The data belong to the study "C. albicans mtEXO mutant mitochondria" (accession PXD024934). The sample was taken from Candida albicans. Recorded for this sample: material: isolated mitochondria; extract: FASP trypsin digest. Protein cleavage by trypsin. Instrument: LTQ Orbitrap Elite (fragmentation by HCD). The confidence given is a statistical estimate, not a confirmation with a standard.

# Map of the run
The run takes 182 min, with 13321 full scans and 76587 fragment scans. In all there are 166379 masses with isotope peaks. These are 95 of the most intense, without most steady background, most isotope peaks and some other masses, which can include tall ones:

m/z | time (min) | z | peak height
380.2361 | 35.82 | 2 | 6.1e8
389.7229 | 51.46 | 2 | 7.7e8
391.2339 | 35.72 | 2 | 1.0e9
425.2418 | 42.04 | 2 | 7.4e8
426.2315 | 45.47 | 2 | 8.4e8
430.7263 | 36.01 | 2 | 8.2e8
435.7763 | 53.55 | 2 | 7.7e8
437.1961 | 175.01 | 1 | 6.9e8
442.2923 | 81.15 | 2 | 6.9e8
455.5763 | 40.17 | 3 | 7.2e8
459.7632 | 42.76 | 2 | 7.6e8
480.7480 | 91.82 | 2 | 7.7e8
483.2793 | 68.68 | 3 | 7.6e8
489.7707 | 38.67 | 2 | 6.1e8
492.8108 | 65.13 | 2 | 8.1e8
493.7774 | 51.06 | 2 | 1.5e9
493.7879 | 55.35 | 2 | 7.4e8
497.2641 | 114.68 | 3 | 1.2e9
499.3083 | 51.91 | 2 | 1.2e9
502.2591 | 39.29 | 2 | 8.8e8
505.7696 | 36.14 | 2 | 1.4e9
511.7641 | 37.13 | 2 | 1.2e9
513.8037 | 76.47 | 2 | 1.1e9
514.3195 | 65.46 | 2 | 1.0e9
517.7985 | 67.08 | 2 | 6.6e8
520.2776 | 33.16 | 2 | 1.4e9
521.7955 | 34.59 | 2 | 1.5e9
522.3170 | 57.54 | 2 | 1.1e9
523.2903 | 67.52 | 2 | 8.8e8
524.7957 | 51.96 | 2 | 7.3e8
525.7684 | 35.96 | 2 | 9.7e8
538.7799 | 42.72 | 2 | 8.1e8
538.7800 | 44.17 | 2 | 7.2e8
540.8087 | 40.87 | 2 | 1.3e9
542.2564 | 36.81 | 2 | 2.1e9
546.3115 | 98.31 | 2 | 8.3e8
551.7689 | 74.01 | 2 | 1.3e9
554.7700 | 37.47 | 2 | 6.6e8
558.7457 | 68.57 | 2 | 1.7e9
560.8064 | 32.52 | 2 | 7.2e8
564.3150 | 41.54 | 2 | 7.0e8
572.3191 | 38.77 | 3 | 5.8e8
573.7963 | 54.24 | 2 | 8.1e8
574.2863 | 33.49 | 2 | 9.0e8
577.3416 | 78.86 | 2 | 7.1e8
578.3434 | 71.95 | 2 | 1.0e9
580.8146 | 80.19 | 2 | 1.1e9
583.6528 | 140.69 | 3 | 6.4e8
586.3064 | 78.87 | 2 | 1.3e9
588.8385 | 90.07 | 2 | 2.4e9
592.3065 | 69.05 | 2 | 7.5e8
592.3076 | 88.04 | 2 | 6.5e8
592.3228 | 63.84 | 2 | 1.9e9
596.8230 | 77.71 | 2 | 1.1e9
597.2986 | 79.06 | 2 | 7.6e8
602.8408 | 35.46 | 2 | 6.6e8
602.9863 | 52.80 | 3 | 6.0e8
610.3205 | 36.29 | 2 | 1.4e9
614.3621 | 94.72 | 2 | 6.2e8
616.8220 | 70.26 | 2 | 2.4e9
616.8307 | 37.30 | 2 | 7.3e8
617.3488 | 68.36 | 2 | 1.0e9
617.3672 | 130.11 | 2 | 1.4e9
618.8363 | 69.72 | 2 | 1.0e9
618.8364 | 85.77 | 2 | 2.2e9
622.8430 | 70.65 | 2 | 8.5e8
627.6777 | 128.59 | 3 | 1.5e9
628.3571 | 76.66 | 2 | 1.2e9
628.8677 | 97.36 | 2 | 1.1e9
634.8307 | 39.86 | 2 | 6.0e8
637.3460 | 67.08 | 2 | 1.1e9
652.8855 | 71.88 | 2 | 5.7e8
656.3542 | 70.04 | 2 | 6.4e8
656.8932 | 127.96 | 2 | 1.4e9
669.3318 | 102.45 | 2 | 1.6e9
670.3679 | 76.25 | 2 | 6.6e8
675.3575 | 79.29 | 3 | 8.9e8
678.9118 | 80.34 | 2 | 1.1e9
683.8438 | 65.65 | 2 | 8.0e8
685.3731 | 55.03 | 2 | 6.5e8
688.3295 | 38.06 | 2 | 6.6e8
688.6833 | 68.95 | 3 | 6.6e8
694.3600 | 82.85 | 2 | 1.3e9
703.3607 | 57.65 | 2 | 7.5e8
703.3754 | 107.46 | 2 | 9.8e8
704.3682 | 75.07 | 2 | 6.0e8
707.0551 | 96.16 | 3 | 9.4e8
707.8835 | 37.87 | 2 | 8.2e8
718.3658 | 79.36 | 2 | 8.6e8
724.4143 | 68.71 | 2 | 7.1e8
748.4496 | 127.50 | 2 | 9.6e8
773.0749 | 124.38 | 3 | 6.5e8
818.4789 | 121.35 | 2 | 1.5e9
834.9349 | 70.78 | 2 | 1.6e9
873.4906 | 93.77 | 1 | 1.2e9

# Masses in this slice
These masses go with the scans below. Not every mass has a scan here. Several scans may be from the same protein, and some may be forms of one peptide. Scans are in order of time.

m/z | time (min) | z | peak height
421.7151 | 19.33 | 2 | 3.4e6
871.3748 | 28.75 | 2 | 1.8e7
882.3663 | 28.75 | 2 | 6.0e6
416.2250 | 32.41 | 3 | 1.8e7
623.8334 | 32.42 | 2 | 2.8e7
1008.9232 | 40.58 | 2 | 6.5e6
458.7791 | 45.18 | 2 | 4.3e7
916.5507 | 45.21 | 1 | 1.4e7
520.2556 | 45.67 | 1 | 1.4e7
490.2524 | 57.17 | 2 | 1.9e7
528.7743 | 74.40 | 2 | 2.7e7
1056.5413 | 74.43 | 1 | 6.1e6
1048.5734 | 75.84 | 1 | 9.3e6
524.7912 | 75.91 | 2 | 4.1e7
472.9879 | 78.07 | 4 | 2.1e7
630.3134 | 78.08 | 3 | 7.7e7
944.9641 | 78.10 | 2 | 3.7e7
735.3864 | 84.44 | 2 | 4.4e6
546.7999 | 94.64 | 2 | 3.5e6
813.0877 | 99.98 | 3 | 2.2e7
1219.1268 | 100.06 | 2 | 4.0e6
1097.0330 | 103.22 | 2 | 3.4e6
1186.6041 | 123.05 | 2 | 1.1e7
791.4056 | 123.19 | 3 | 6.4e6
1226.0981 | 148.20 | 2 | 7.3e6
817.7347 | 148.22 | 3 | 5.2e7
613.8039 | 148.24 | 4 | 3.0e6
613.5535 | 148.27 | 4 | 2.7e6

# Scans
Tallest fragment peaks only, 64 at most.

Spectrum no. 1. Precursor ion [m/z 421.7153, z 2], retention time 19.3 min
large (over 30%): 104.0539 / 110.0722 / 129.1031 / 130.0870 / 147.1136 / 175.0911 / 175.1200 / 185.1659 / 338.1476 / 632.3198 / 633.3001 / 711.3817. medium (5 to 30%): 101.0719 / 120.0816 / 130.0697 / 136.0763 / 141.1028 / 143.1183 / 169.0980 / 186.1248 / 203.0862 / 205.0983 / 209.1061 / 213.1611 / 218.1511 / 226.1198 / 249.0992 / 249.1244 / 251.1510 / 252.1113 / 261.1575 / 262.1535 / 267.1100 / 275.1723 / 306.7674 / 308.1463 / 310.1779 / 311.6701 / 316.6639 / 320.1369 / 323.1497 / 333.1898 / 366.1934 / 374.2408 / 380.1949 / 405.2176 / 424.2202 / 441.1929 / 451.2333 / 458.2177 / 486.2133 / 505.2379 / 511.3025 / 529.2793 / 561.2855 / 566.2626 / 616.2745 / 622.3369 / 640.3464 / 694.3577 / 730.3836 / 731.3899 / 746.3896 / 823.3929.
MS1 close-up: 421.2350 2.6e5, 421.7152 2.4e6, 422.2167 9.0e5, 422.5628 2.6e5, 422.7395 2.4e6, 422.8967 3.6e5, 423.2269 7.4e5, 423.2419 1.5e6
Peak identities:
m/z 147.1136: y1 +K
m/z 261.1575: y2 +N
m/z 374.2408: y3 +L
m/z 511.3025: y4 +H
m/z 640.3464: y5 +E
m/z 711.3817: y6 +A
m/z 203.0862: b2 +MA
m/z 129.1031: y1-H2O
m/z 130.0870: y1-NH3
m/z 622.3369: y5-H2O
m/z 311.6701: y5-H2O++
m/z 694.3577: y6-NH3
m/z 175.0911: a2
m/z 320.1369: internal AEH-H2O
m/z 338.1476: internal AEH
m/z 380.1949: internal EHL
m/z 451.2333: internal AEHL
m/z 104.0539: imm(M)
m/z 110.0722: imm(H)
Possible identities:
- MAEHLNK - 99%
Source protein: Mitochondrial 54S ribosomal protein YmL40 (MRPL40, Q5A6S0)

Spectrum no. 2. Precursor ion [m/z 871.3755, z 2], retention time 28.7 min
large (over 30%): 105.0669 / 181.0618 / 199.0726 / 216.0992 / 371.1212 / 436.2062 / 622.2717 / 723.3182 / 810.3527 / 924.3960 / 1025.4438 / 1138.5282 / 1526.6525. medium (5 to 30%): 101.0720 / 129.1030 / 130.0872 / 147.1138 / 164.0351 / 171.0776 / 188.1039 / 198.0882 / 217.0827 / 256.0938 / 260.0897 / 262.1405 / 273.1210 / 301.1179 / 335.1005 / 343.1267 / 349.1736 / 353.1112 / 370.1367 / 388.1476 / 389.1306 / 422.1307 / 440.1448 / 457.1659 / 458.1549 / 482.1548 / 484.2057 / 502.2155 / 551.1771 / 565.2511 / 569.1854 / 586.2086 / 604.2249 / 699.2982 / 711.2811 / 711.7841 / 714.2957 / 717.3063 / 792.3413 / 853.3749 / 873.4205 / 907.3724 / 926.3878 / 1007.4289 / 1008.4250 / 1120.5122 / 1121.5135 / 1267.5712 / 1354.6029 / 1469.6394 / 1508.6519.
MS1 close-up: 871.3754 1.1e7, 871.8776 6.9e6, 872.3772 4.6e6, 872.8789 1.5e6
Peak identities:
m/z 147.1138: y1 +K
m/z 262.1405: y2 +D
m/z 349.1736: y3 +S
m/z 436.2062: y4 +S
m/z 565.2511: y5 +E
m/z 622.2717: y6 +G
m/z 723.3182: y7 +T
m/z 810.3527: y8 +S
m/z 924.3960: y9 +N
m/z 1025.4438: y10 +T
m/z 1138.5282: y11 +L
m/z 1267.5712: y12 +E
m/z 1354.6029: y13 +S
m/z 1469.6394: y14 +D
m/z 1526.6525: y15 +G
m/z 216.0992: b2 +SQ
m/z 273.1210: b3 +G
m/z 388.1476: b4 +D
m/z 604.2249: b6 +SE
m/z 717.3063: b7 +L
m/z 129.1030: y1-H2O
m/z 130.0872: y1-NH3
m/z 792.3413: y8-H2O
m/z 907.3724: y9-NH3
m/z 1007.4289: y10-H2O
m/z 1008.4250: y10-NH3
m/z 1120.5122: y11-H2O
m/z 1508.6519: y15-H2O
m/z 198.0882: b2-H2O
m/z 199.0726: b2-NH3
m/z 256.0938: b3-NH3
m/z 370.1367: b4-H2O
m/z 371.1212: b4-NH3
m/z 457.1659: b5-H2O
m/z 458.1549: b5-NH3
m/z 586.2086: b6-H2O
m/z 699.2982: b7-H2O
m/z 188.1039: a2
m/z 217.0827: internal SE
m/z 260.0897: internal GDS
m/z 301.1179: internal QGD
m/z 389.1306: internal GDSE
m/z 101.0720: imm(Q)
Possible identities:
- SQGDSELTNSTGESSDK - 99%
Source protein: Mitochondrial 54S ribosomal protein YmL40 (MRPL40, Q5A6S0)

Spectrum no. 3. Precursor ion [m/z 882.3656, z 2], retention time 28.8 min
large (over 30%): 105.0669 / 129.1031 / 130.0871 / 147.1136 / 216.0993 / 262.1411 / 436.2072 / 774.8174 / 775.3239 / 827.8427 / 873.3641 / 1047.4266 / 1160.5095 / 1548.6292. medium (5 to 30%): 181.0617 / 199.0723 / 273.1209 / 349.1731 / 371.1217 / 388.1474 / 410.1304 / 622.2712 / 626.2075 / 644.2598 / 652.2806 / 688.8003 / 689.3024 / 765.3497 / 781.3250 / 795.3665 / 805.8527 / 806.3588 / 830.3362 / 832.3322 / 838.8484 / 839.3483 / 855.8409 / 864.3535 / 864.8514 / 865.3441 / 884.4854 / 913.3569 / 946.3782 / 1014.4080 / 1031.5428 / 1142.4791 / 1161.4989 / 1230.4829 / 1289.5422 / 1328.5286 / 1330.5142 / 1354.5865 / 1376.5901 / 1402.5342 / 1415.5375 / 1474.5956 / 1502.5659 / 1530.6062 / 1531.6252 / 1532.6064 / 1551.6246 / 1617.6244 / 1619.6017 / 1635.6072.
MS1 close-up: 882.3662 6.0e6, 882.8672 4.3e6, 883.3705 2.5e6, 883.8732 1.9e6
Peak identities: no ion series assigned
Possible identities: not identified

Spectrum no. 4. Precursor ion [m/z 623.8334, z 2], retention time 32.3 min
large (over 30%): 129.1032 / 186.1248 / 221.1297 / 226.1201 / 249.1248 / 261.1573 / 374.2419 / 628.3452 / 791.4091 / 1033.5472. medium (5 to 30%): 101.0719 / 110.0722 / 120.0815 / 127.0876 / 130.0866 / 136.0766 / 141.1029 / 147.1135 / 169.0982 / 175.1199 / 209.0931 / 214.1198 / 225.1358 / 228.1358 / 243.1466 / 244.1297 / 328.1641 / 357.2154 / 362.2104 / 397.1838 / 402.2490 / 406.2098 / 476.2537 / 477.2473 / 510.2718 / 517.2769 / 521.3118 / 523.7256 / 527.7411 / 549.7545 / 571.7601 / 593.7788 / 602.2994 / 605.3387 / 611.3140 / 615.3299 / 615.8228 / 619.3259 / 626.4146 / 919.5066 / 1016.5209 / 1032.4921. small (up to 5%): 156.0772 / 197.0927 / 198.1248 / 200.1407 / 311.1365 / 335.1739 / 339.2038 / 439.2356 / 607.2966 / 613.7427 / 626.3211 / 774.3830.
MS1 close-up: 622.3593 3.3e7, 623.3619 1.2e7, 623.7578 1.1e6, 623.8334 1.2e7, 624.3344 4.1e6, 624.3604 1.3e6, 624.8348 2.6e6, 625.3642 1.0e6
Peak identities:
m/z 175.1199: y1 +R
m/z 402.2490: y3 +NL
m/z 628.3452: y5 +PE
m/z 791.4091: y6 +Y
m/z 919.5066: y7 +K
m/z 1033.5472: y8 +N
m/z 517.2769: y8++
m/z 214.1198: b2 +NV
m/z 328.1641: b3 +N
m/z 619.3259: b5 +KY
m/z 611.3140: y5-NH3
m/z 774.3830: y6-NH3
m/z 1016.5209: y8-NH3
m/z 197.0927: b2-NH3
m/z 311.1365: b3-NH3
m/z 439.2356: b4-NH3
m/z 602.2994: b5-NH3
m/z 186.1248: a2
m/z 406.2098: internal NKY
m/z 136.0766: imm(Y)
Possible identities:
- NVNKYPENLR - 99%
Source protein: Mitochondrial 54S ribosomal protein YmL40 (MRPL40, Q5A6S0)

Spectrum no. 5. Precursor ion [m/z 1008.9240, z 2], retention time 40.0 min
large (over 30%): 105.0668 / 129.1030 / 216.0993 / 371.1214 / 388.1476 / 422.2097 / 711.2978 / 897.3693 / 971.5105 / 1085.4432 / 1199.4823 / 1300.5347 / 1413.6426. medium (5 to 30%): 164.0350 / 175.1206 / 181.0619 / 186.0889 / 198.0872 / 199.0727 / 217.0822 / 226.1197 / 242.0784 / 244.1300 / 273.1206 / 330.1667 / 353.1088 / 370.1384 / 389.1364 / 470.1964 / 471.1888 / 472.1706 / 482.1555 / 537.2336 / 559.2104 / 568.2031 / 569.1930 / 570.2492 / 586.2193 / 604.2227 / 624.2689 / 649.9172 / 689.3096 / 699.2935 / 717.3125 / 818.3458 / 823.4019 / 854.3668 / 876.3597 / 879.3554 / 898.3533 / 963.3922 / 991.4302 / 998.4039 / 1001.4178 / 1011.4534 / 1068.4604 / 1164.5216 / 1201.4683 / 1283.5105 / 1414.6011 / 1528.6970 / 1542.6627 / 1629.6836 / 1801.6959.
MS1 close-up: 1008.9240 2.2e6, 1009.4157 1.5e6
Against scan 2, this peptide measures about 275.10 Da heavier. Recurring here: that scan's b2, b3, b4, b6 and b7. Shifted by that mass: scan 2's y1 to 422.2097 (y4 here), y2 to 537.2336 (y5 here), y3 to 624.2689 (y6 here), y4 to 711.2978 (y7 here), y6 to 897.3693 (y9 here).
Peak identities:
m/z 422.2097: y4
m/z 537.2336: y5 +D
m/z 624.2689: y6 +S
m/z 711.2978: y7 +S
m/z 897.3693: y9 +GE
m/z 998.4039: y10 +T
m/z 1085.4432: y11 +S
m/z 1199.4823: y12 +N
m/z 1300.5347: y13 +T
m/z 1413.6426: y14 +L
m/z 1542.6627: y15 +E
m/z 1629.6836: y16 +S
m/z 216.0993: b2 +SQ
m/z 273.1206: b3 +G
m/z 388.1476: b4 +D
m/z 604.2227: b6 +SE
m/z 717.3125: b7 +L
m/z 818.3458: b8 +T
m/z 879.3554: y9-H2O
m/z 1283.5105: y13-NH3
m/z 198.0872: b2-H2O
m/z 199.0727: b2-NH3
m/z 370.1384: b4-H2O
m/z 371.1214: b4-NH3
m/z 586.2193: b6-H2O
m/z 699.2935: b7-H2O
m/z 1001.4178: b10-H2O
m/z 689.3096: a7
m/z 186.0889: internal QG
m/z 217.0822: internal SE
m/z 244.1300: internal DK
m/z 330.1667: internal SEL
Possible identities:
- SQGDSELTNSTGESSDKGSM - 99%
Source protein: Mitochondrial 54S ribosomal protein YmL40 (MRPL40, Q5A6S0)

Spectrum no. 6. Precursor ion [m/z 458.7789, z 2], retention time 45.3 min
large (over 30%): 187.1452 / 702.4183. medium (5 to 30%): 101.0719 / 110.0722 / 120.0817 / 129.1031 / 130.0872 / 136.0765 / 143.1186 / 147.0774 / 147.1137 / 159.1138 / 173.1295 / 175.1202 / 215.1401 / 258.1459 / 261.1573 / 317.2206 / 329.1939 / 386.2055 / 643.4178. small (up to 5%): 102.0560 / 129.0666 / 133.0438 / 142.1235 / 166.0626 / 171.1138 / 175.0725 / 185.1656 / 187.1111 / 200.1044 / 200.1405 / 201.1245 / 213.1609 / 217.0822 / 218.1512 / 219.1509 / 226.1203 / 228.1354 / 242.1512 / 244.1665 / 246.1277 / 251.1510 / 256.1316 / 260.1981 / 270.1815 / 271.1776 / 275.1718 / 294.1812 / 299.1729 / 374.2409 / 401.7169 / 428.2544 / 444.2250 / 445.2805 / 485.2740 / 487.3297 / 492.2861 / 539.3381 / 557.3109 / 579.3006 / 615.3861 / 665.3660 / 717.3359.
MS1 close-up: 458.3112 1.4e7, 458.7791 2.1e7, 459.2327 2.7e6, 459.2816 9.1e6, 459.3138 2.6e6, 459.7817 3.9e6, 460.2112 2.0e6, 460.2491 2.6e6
Peak identities:
m/z 147.1137: y1 +K
m/z 218.1512: y2 +A
m/z 317.2206: y3 +V
m/z 445.2805: y4 +Q
m/z 615.3861: y6 +GL
m/z 702.4183: y7 +S
m/z 215.1401: b2 +TL
m/z 129.1031: y1-H2O
m/z 130.0872: y1-NH3
m/z 200.1405: y2-H2O
m/z 201.1245: y2-NH3
m/z 428.2544: y4-NH3
m/z 187.1452: a2
m/z 143.1186: internal GL-CO
m/z 171.1138: internal GL
m/z 228.1354: internal QV
m/z 242.1512: internal LQ
m/z 258.1459: internal LSG
m/z 299.1729: internal GLQ
m/z 386.2055: internal SGLQ
m/z 101.0719: imm(Q)
Possible identities:
- TLSGLQVAK - 99%
Source protein: Mitochondrial 54S ribosomal protein YmL40 (MRPL40, Q5A6S0)

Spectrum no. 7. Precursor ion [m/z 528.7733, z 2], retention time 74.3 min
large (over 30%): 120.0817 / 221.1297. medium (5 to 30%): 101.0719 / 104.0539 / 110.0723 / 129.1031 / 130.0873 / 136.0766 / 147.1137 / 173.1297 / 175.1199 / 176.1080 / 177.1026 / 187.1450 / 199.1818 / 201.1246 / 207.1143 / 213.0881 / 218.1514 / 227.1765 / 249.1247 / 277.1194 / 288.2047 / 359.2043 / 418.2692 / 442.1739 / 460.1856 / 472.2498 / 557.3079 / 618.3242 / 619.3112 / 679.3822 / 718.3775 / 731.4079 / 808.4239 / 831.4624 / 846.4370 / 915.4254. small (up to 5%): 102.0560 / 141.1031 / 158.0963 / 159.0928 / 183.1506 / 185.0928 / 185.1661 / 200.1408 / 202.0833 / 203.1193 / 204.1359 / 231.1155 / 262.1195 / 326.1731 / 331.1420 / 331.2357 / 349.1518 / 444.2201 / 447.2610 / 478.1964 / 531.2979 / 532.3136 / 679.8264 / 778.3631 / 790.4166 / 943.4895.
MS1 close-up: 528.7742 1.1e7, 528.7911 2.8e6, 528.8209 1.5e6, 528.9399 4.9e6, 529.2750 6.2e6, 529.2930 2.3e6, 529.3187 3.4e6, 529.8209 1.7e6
Peak identities:
m/z 147.1137: y1 +K
m/z 218.1514: y2 +A
m/z 331.2357: y3 +I
m/z 418.2692: y4 +S
m/z 532.3136: y5 +N
m/z 679.3822: y6 +F
m/z 808.4239: y7 +E
m/z 249.1247: b2 +TF
m/z 129.1031: y1-H2O
m/z 130.0873: y1-NH3
m/z 200.1408: y2-H2O
m/z 201.1246: y2-NH3
m/z 790.4166: y7-H2O
m/z 231.1155: b2-H2O
m/z 221.1297: a2
m/z 202.0833: internal NS
m/z 262.1195: internal FN
m/z 277.1194: internal FE
m/z 331.1420: internal FNS-H2O
m/z 349.1518: internal FNS
m/z 478.1964: internal EFNS
m/z 102.0560: imm(E)
m/z 120.0817: imm(F)
Possible identities:
- TFEFNSIAK - 99%
Source protein: Mitochondrial 54S ribosomal protein YmL40 (MRPL40, Q5A6S0)
Probably co-isolated: LLLVGDSGVGK [z=2] - y2 204.1359, b2 227.1765, y5 447.2610, y7 619.3112, y8 718.3775, y9 831.4624

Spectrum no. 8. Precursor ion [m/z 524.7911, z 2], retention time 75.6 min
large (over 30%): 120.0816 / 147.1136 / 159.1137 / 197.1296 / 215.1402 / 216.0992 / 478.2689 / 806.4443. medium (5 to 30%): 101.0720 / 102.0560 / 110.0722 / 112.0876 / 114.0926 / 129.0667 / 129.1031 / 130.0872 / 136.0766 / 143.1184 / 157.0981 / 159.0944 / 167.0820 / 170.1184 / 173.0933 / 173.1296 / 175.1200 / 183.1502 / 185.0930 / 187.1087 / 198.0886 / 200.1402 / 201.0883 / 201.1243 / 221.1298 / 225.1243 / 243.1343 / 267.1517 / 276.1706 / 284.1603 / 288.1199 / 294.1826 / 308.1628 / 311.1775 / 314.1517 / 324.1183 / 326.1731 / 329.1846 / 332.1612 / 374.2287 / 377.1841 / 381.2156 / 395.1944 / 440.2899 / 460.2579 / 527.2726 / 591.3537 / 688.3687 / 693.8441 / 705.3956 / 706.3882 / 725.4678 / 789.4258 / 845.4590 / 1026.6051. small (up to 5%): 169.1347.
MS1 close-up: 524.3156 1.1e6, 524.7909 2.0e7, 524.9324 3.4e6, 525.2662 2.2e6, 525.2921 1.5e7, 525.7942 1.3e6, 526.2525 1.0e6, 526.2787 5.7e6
Peak identities:
m/z 147.1136: y1 +K
m/z 294.1826: y2 +F
m/z 381.2156: y3 +S
m/z 478.2689: y4 +P
m/z 591.3537: y5 +L
m/z 705.3956: y6 +N
m/z 806.4443: y7 +T
m/z 243.1343: b2 +EI
m/z 129.1031: y1-H2O
m/z 130.0872: y1-NH3
m/z 276.1706: y2-H2O
m/z 460.2579: y4-H2O
m/z 688.3687: y6-NH3
m/z 225.1243: b2-H2O
m/z 326.1731: b3-H2O
m/z 102.0560: a1
m/z 215.1402: a2
m/z 157.0981: internal PS-CO
m/z 167.0820: internal PS-H2O
m/z 185.0930: internal PS
m/z 198.0886: internal TN-H2O
m/z 216.0992: internal TN
m/z 314.1517: internal PSF-H2O
m/z 329.1846: internal ITN
m/z 332.1612: internal PSF
m/z 120.0816: imm(F)
Possible identities:
- EITNLPSFK - 99%
Source protein: Mitochondrial 54S ribosomal protein YmL40 (MRPL40, Q5A6S0)

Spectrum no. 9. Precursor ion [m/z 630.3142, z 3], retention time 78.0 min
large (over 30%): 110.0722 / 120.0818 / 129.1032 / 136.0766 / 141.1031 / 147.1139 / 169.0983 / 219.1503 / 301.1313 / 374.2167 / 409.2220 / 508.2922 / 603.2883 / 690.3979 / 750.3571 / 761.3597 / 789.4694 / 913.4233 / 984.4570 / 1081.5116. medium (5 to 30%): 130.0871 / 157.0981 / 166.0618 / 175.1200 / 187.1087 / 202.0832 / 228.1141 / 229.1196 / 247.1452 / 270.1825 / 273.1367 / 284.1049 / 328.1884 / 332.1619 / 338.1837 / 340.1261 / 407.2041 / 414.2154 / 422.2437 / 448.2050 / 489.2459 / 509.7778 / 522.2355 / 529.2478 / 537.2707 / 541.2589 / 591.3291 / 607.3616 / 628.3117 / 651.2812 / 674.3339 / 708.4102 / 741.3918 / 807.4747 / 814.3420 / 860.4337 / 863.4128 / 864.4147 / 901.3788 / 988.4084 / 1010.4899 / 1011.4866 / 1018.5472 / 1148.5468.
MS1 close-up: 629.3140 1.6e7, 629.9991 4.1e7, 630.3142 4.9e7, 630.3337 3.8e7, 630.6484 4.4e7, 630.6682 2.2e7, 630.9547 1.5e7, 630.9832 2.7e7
Peak identities:
m/z 147.1139: y1 +K
m/z 422.2437: y3 +FQ
m/z 537.2707: y4 +D
m/z 674.3339: y5 +H
m/z 761.3597: y6 +S
m/z 860.4337: y7 +V
m/z 1148.5468: y10 +SNS
m/z 301.1313: b2 +YH
m/z 414.2154: b3 +L
m/z 529.2478: b4 +D
m/z 628.3117: b5 +V
m/z 741.3918: b6 +L
m/z 129.1032: y1-H2O
m/z 130.0871: y1-NH3
m/z 1011.4866: b9-H2O
m/z 863.4128: b15-NH3++
m/z 273.1367: a2
m/z 328.1884: internal LDV
m/z 340.1261: internal SHD
m/z 110.0722: imm(H)
m/z 120.0818: imm(F)
m/z 136.0766: imm(Y)
Possible identities:
- YHLDVLSNSVSHDFQK - 99%
Source protein: Mitochondrial 54S ribosomal protein YmL40 (MRPL40, Q5A6S0)

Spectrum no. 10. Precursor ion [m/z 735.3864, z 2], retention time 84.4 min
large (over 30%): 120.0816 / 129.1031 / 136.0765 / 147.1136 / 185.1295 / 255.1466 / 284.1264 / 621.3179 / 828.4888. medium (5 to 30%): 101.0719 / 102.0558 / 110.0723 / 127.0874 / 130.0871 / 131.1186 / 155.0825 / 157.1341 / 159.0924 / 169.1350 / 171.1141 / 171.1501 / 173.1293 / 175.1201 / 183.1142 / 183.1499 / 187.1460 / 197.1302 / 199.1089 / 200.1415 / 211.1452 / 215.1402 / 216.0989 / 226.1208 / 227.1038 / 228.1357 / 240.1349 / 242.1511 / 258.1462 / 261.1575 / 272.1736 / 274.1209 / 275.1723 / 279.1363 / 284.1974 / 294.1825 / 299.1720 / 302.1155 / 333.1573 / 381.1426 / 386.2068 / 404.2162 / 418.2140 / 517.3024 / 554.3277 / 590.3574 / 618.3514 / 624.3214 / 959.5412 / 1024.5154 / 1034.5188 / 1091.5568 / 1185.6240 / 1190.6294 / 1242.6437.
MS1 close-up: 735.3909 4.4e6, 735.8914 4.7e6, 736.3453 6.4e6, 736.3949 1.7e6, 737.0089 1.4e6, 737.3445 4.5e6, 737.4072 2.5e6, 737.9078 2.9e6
Peak identities:
m/z 147.1136: y1 +K
m/z 275.1723: y2 +Q
m/z 404.2162: y3 +E
m/z 517.3024: y4 +I
m/z 618.3514: y5 +T
m/z 828.4888: y7 +PL
m/z 959.5412: y8 +M
m/z 1185.6240: y10 +PE
m/z 1242.6437: y11 +G
m/z 228.1357: b2 +LN
m/z 129.1031: y1-H2O
m/z 130.0871: y1-NH3
m/z 258.1462: y2-NH3
m/z 386.2068: y3-H2O
m/z 200.1415: a2
m/z 284.1264: internal GPE
m/z 101.0719: imm(Q)
m/z 102.0558: imm(E)
Possible identities:
- LNGPEMPLTIEQK - 90%
Source protein: Mitochondrial 54S ribosomal protein YmL40 (MRPL40, Q5A6S0)

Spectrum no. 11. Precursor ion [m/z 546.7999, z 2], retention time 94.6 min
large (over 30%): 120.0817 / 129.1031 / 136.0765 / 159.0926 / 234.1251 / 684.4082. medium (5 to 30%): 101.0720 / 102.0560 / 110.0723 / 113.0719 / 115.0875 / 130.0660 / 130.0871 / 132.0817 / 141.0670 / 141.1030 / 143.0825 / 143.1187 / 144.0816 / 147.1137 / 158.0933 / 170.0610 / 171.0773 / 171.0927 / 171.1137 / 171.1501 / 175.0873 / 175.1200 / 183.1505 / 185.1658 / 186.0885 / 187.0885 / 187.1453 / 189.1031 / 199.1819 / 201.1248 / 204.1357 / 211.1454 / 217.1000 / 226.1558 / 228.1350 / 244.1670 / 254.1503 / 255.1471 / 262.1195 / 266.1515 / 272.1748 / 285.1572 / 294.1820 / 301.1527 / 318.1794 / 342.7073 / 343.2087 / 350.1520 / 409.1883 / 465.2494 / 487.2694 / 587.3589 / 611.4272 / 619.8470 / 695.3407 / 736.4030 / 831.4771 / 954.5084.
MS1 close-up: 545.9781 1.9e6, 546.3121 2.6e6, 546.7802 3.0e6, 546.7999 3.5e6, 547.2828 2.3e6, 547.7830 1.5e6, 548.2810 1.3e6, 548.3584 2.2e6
Peak identities:
m/z 175.1200: y1 +R
m/z 272.1748: y2 +P
m/z 587.3589: y5 +TTL
m/z 294.1820: y5++
m/z 684.4082: y6 +P
m/z 342.7073: y6++
m/z 831.4771: y7 +F
m/z 262.1195: b2 +NF
m/z 409.1883: b3 +F
m/z 158.0933: y1-NH3
m/z 255.1471: y2-NH3
m/z 234.1251: a2
m/z 120.0817: imm(F)
Possible identities:
- NFFPTTLPR - 99%
Source protein: Mitochondrial 54S ribosomal protein YmL40 (MRPL40, Q5A6S0)

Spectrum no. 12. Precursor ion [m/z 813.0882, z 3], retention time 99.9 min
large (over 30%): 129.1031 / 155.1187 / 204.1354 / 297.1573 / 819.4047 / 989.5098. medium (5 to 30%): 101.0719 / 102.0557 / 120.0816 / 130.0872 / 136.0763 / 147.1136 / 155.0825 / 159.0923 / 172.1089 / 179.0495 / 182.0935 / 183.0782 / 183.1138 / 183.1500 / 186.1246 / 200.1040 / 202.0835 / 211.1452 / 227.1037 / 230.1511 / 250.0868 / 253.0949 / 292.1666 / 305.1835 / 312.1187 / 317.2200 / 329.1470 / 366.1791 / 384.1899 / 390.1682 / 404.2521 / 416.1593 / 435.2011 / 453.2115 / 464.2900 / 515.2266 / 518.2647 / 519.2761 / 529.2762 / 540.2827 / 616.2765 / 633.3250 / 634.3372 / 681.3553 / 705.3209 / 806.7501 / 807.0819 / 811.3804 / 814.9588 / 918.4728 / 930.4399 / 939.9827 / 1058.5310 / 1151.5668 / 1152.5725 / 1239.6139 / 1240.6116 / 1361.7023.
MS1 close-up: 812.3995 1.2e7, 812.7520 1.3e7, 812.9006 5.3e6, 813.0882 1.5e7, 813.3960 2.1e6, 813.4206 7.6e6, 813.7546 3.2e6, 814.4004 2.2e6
Peak identities:
m/z 147.1136: y1 +K
m/z 204.1354: y2 +G
m/z 317.2200: y3 +I
m/z 464.2900: y4 +F
m/z 1151.5668: y10
m/z 1361.7023: y12 +PL
m/z 681.3553: y12++
m/z 939.9827: y16++
m/z 200.1040: b2 +QA
m/z 329.1470: b3 +E
m/z 129.1031: y1-H2O
m/z 130.0872: y1-NH3
m/z 186.1246: y2-H2O
m/z 182.0935: b2-H2O
m/z 183.0782: b2-NH3
m/z 312.1187: b3-NH3
m/z 540.2827: b5-H2O
m/z 1058.5310: b9-NH3
m/z 529.2762: b9-H2O++
m/z 634.3372: b11-H2O++
m/z 101.0719: a1
m/z 172.1089: a2
m/z 806.7501: precursor-H2O+++
m/z 807.0819: precursor-NH3+++
m/z 390.1682: internal PEY
m/z 518.2647: internal KPEY
m/z 102.0557: imm(E)
m/z 120.0816: imm(F)
m/z 136.0763: imm(Y)
m/z 1152.5725: y10 iso1
Possible identities:
- QAETKPEYKPLSDEVQEFIGK at M+1 - 90%
Source protein: Mitochondrial 54S ribosomal protein YmL40 (MRPL40, Q5A6S0)

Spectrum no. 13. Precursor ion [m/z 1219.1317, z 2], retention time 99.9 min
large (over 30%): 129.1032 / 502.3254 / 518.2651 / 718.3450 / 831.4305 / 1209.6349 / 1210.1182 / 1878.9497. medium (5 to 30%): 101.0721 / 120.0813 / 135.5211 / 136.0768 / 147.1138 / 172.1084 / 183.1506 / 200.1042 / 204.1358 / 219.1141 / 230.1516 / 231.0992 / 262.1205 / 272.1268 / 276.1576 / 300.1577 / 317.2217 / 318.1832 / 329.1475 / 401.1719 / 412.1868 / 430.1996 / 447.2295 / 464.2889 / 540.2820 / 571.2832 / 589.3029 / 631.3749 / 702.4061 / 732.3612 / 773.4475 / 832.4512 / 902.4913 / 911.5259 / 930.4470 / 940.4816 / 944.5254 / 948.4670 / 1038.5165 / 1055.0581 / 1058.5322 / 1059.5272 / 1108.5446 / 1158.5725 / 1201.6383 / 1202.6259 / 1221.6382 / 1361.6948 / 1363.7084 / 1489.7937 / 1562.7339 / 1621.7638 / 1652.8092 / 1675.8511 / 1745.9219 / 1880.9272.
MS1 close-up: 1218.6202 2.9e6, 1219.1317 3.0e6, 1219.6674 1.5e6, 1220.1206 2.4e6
Peak identities:
m/z 147.1138: y1 +K
m/z 204.1358: y2 +G
m/z 317.2217: y3 +I
m/z 464.2889: y4 +F
m/z 1361.6948: y12
m/z 1489.7937: y13 +K
m/z 1878.9497: y16 +PEY
m/z 200.1042: b2 +QA
m/z 329.1475: b3 +E
m/z 430.1996: b4 +T
m/z 129.1032: y1-H2O
m/z 412.1868: b4-H2O
m/z 540.2820: b5-H2O
m/z 1058.5322: b9-NH3
m/z 1108.5446: b19-NH3++
m/z 101.0721: a1
m/z 172.1084: a2
m/z 1209.6349: precursor-H2O++
m/z 1210.1182: precursor-NH3++
m/z 318.1832: internal FIG
m/z 447.2295: internal EFIG
m/z 518.2651: internal KPEY
m/z 120.0813: imm(F)
m/z 136.0768: imm(Y)
m/z 1059.5272: b9-NH3 iso1
Possible identities:
- QAETKPEYKPLSDEVQEFIGK at M+1 - 99%
Source protein: Mitochondrial 54S ribosomal protein YmL40 (MRPL40, Q5A6S0)

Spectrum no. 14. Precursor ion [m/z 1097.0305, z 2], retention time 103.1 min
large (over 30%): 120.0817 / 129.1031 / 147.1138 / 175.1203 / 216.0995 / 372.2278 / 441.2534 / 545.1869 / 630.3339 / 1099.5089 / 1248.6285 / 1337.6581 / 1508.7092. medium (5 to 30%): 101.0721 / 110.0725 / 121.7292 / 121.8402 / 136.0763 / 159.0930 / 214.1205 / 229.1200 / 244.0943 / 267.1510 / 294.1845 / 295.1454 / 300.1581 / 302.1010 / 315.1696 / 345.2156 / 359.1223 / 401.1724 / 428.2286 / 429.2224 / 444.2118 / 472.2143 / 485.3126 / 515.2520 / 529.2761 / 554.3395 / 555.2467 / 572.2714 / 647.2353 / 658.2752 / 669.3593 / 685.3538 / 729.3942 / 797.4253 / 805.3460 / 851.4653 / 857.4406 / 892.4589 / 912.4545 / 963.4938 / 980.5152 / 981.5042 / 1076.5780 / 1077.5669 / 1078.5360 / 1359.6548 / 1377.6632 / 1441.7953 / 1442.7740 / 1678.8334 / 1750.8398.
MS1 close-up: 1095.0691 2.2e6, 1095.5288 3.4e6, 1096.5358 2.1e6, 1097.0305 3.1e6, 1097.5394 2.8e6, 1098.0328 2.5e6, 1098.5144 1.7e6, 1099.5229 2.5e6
Peak identities:
m/z 147.1138: y1 +K
m/z 428.2286: y4 +GSH
m/z 529.2761: y5 +T
m/z 729.3942: y7 +VT
m/z 892.4589: y8 +Y
m/z 963.4938: y9 +A
m/z 1076.5780: y10 +L
m/z 1248.6285: y12 +GD
m/z 1377.6632: y13 +E
m/z 1508.7092: y14 +M
m/z 1678.8334: y16 +GI
m/z 216.0995: b2 +TN
m/z 315.1696: b3 +V
m/z 444.2118: b4 +E
m/z 515.2520: b5 +A
m/z 572.2714: b6 +G
m/z 685.3538: b7 +I
m/z 129.1031: y1-H2O
m/z 1359.6548: y13-H2O
m/z 555.2467: b6-NH3
m/z 300.1581: internal VEA
m/z 302.1010: internal EGD
m/z 110.0725: imm(H)
m/z 136.0763: imm(Y)
Possible identities:
- TNVEAGIMEGDLAYVTTGSHK - 99%
Source protein: Mitochondrial 54S ribosomal protein YmL40 (MRPL40, Q5A6S0)

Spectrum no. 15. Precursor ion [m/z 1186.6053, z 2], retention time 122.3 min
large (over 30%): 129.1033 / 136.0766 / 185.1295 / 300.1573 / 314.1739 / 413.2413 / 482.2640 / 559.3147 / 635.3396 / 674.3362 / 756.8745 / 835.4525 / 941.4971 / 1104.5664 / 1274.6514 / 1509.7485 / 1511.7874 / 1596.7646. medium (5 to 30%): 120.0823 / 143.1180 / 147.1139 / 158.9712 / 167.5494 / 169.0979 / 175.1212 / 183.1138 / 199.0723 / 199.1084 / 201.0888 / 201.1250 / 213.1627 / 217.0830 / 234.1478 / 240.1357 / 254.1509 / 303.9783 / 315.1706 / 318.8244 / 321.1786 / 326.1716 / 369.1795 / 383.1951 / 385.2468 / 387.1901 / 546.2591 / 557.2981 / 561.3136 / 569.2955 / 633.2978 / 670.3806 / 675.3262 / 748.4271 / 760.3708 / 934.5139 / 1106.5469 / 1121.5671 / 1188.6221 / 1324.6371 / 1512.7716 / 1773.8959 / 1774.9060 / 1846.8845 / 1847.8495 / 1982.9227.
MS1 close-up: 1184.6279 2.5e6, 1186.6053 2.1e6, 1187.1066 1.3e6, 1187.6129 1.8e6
Peak identities:
m/z 147.1139: y1 +K
m/z 234.1478: y2 +S
m/z 321.1786: y3 +S
m/z 635.3396: y6 +SNI
m/z 748.4271: y7 +L
m/z 835.4525: y8 +S
m/z 934.5139: y9 +V
m/z 1509.7485: y14
m/z 1596.7646: y15 +S
m/z 1846.8845: y17 +SY
m/z 185.1295: b2 +IA
m/z 314.1739: b3 +E
m/z 413.2413: b4 +V
m/z 129.1033: y1-H2O
m/z 385.2468: a4
m/z 300.1573: internal AEV
m/z 315.1706: internal LSN
m/z 136.0766: imm(Y)
Possible identities:
- IAEVLSYSPEYDAVSLSNISSK - 99%
Source protein: Mitochondrial 54S ribosomal protein YmL40 (MRPL40, Q5A6S0)

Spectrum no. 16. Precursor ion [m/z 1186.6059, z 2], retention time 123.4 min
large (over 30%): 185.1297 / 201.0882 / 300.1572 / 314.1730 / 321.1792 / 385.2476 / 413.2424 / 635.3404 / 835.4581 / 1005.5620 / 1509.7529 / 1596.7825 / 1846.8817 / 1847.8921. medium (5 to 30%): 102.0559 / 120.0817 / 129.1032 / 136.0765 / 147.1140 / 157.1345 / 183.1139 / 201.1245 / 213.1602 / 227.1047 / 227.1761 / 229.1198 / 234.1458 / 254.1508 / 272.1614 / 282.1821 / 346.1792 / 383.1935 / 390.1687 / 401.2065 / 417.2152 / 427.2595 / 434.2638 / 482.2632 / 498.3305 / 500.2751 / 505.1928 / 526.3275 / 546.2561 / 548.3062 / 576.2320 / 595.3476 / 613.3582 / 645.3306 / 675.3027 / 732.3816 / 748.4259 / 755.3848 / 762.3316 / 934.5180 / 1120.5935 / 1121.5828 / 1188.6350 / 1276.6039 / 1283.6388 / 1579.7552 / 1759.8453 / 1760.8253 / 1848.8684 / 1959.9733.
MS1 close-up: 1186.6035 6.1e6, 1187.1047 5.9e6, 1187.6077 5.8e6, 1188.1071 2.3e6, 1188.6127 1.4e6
The same precursor as scan 15. The peaks in common include scan 15's y3, y6, y7, y8, y9, y14, y15 and y17.
Peak identities:
m/z 147.1140: y1 +K
m/z 234.1458: y2 +S
m/z 321.1792: y3 +S
m/z 434.2638: y4 +I
m/z 548.3062: y5 +N
m/z 635.3404: y6 +S
m/z 748.4259: y7 +L
m/z 835.4581: y8 +S
m/z 934.5180: y9 +V
m/z 1005.5620: y10 +A
m/z 1120.5935: y11 +D
m/z 1509.7529: y14 +PEY
m/z 755.3848: y14++
m/z 1596.7825: y15 +S
m/z 1759.8453: y16 +Y
m/z 1846.8817: y17 +S
m/z 1959.9733: y18 +L
m/z 185.1297: b2 +IA
m/z 314.1730: b3 +E
m/z 413.2424: b4 +V
m/z 526.3275: b5 +L
m/z 613.3582: b6 +S
m/z 129.1032: y1-H2O
m/z 1579.7552: y15-NH3
m/z 595.3476: b6-H2O
m/z 157.1345: a2
m/z 385.2476: a4
m/z 498.3305: a5
m/z 183.1139: internal LS-H2O
m/z 201.0882: internal AE
m/z 201.1245: internal LS
m/z 213.1602: internal VL
m/z 227.1047: internal PE
m/z 229.1198: internal EV
m/z 300.1572: internal AEV
m/z 390.1687: internal PEY
m/z 505.1928: internal PEYD
m/z 576.2320: internal PEYDA
m/z 675.3027: internal PEYDAV
m/z 102.0559: imm(E)
m/z 136.0765: imm(Y)
m/z 1847.8921: y17 iso1
Possible identities:
- IAEVLSYSPEYDAVSLSNISSK - 99%
Source protein: Mitochondrial 54S ribosomal protein YmL40 (MRPL40, Q5A6S0)

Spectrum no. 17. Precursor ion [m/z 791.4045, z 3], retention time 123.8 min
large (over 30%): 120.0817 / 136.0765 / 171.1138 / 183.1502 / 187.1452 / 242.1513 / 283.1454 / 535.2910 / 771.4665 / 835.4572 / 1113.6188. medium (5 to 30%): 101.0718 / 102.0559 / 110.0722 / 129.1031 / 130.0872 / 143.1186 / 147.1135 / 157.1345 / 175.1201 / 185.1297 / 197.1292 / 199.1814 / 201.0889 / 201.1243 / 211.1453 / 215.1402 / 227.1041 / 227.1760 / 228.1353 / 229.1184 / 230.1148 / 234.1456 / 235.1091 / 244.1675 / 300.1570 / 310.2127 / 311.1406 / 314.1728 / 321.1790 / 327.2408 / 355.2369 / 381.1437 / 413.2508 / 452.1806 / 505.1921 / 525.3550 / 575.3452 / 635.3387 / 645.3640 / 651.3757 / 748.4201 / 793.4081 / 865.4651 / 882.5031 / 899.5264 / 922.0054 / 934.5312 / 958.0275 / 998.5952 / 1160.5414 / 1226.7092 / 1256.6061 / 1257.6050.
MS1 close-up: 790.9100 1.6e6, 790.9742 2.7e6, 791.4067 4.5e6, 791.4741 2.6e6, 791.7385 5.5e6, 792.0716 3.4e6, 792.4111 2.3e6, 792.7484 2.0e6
Same neutral mass as scan 15, in a different charge state. Shared peaks include scan 15's b3, y1, y2, y3, y6, y7, y8 and y9.
Peak identities:
m/z 147.1135: y1 +K
m/z 234.1456: y2 +S
m/z 321.1790: y3 +S
m/z 635.3387: y6 +SNI
m/z 748.4201: y7 +L
m/z 835.4572: y8 +S
m/z 934.5312: y9 +V
m/z 185.1297: b2 +IA
m/z 314.1728: b3 +E
m/z 129.1031: y1-H2O
m/z 130.0872: y1-NH3
m/z 157.1345: a2
m/z 300.1570: internal AEV
m/z 505.1921: internal PEYD
m/z 102.0559: imm(E)
m/z 136.0765: imm(Y)
Possible identities:
- IAEVLSYSPEYDAVSLSNISSK - 90%
Source protein: Mitochondrial 54S ribosomal protein YmL40 (MRPL40, Q5A6S0)
Probably co-isolated: LGALLDVQPVSEIVK [z=2] - b2 171.1138, b3 242.1513, b4 355.2369, y5 575.3452, y7 771.4665, y8 899.5264, y9 998.5952, y10 1113.6188, y11 1226.7092

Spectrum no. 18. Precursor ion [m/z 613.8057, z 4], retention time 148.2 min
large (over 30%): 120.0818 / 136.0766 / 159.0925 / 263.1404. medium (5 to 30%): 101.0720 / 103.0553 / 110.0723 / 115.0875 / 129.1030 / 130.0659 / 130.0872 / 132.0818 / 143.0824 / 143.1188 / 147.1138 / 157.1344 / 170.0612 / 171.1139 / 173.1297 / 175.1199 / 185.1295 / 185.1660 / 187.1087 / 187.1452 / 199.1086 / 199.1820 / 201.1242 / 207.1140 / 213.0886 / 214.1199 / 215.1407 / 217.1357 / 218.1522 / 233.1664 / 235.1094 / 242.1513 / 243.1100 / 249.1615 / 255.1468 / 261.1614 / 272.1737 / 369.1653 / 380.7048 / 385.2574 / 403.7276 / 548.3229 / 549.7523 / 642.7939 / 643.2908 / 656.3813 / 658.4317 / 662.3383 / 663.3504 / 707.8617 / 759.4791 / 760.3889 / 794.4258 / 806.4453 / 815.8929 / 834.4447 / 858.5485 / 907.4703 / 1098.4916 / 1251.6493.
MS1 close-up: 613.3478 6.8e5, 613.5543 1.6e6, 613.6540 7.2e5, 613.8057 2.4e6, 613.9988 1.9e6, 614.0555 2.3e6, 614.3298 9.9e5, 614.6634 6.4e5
Peak identities:
m/z 175.1199: y1 +R
m/z 272.1737: y2 +P
m/z 385.2574: y3 +I
m/z 548.3229: y4 +Y
m/z 663.3504: y5 +D
m/z 380.7048: y6++ +P
m/z 907.4703: y7 +F
m/z 261.1614: b2 +IF
m/z 255.1468: y2-NH3
m/z 233.1664: a2
m/z 213.0886: internal PD
m/z 101.0720: imm(Q)
m/z 110.0723: imm(H)
m/z 120.0818: imm(F)
m/z 136.0766: imm(Y)
m/z 159.0925: imm(W)
Possible identities:
- IFWPEGQTSHVFDFPDYIPR at M+1 - 90%
Source protein: Mitochondrial 54S ribosomal protein YmL40 (MRPL40, Q5A6S0)

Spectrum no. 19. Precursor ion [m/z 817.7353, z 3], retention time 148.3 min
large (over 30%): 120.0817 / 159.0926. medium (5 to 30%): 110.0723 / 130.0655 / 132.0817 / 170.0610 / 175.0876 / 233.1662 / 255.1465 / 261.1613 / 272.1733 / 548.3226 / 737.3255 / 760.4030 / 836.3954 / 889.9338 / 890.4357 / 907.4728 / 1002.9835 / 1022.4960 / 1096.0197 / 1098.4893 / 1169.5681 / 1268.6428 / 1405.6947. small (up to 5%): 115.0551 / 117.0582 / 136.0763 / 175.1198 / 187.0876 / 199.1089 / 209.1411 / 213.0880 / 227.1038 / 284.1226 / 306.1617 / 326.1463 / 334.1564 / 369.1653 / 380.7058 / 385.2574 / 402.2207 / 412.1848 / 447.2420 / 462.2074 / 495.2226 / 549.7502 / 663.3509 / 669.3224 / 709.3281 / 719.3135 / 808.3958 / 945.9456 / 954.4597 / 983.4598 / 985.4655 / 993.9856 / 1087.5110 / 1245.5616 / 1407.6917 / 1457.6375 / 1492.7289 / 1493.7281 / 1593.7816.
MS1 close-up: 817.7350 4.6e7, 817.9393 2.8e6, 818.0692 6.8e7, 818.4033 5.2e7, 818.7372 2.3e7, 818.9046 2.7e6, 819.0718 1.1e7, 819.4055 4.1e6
Peak identities:
m/z 175.1198: y1 +R
m/z 272.1733: y2 +P
m/z 385.2574: y3 +I
m/z 548.3226: y4 +Y
m/z 663.3509: y5 +D
m/z 760.4030: y6 +P
m/z 380.7058: y6++
m/z 907.4728: y7 +F
m/z 1022.4960: y8 +D
m/z 1169.5681: y9 +F
m/z 1268.6428: y10 +V
m/z 1405.6947: y11 +H
m/z 1492.7289: y12 +S
m/z 1593.7816: y13 +T
m/z 889.9338: y15++ +GQ
m/z 954.4597: y16++ +E
m/z 1002.9835: y17++ +P
m/z 1096.0197: y18++ +W
m/z 261.1613: b2 +IF
m/z 447.2420: b3 +W
m/z 255.1465: y2-NH3
m/z 945.9456: y16-NH3++
m/z 993.9856: y17-H2O++
m/z 1087.5110: y18-NH3++
m/z 233.1662: a2
m/z 199.1089: internal PE-CO
m/z 213.0880: internal PD
m/z 227.1038: internal PE
m/z 306.1617: internal FW-CO
m/z 326.1463: internal TSH
m/z 334.1564: internal FW
m/z 412.1848: internal PEGQ
m/z 110.0723: imm(H)
m/z 120.0817: imm(F)
m/z 136.0763: imm(Y)
m/z 159.0926: imm(W)
m/z 890.4357: y15++ iso1
m/z 1493.7281: y12 iso1
Possible identities:
- IFWPEGQTSHVFDFPDYIPR - 99%
Source protein: Mitochondrial 54S ribosomal protein YmL40 (MRPL40, Q5A6S0)

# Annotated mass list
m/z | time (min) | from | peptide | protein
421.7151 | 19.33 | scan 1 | MAEHLNK | MRPL40
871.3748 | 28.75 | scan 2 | SQGDSELTNSTGESSDK | MRPL40
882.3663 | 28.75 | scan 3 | unknown | -
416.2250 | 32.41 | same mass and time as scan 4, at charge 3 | NVNKYPENLR | MRPL40
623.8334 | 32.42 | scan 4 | NVNKYPENLR | MRPL40
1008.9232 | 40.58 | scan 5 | SQGDSELTNSTGESSDKGSM | MRPL40
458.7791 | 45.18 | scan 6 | TLSGLQVAK | MRPL40
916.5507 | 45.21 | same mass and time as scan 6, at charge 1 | TLSGLQVAK | MRPL40
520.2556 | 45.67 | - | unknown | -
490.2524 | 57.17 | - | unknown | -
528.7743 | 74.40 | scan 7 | TFEFNSIAK | MRPL40
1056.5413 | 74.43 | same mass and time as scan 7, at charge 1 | TFEFNSIAK | MRPL40
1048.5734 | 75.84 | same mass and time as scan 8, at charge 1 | EITNLPSFK | MRPL40
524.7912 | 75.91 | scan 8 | EITNLPSFK | MRPL40
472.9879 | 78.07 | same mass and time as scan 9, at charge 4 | YHLDVLSNSVSHDFQK | MRPL40
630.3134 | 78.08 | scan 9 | YHLDVLSNSVSHDFQK | MRPL40
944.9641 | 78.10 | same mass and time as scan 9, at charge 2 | YHLDVLSNSVSHDFQK | MRPL40
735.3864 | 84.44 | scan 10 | LNGPEMPLTIEQK | MRPL40
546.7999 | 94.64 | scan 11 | NFFPTTLPR | MRPL40
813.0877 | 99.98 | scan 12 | QAETKPEYKPLSDEVQEFIGK at M+1 | MRPL40
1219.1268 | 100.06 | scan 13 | QAETKPEYKPLSDEVQEFIGK at M+1 | MRPL40
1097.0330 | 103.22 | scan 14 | TNVEAGIMEGDLAYVTTGSHK | MRPL40
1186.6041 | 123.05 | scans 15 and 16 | IAEVLSYSPEYDAVSLSNISSK | MRPL40
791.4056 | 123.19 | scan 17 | IAEVLSYSPEYDAVSLSNISSK | MRPL40
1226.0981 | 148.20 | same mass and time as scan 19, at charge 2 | IFWPEGQTSHVFDFPDYIPR | MRPL40
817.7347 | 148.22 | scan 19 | IFWPEGQTSHVFDFPDYIPR | MRPL40
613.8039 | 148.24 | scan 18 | IFWPEGQTSHVFDFPDYIPR at M+1 | MRPL40
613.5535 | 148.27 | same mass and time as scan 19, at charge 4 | IFWPEGQTSHVFDFPDYIPR | MRPL40

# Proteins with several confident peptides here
- Scans 1, 2, 4, 5, 6, 7, 8, 9, 10, 11, 12, 13, 14, 15, 16, 17, 18 and 19: 14 peptides of Mitochondrial 54S ribosomal protein YmL40 (MRPL40, Q5A6S0). These scans cover residues 13-22, 30-47, 52-72, 75-96, 102-121, 197-205, 227-248, 258-278, 280-286, 294-309 and 319-338 of its 338 residues.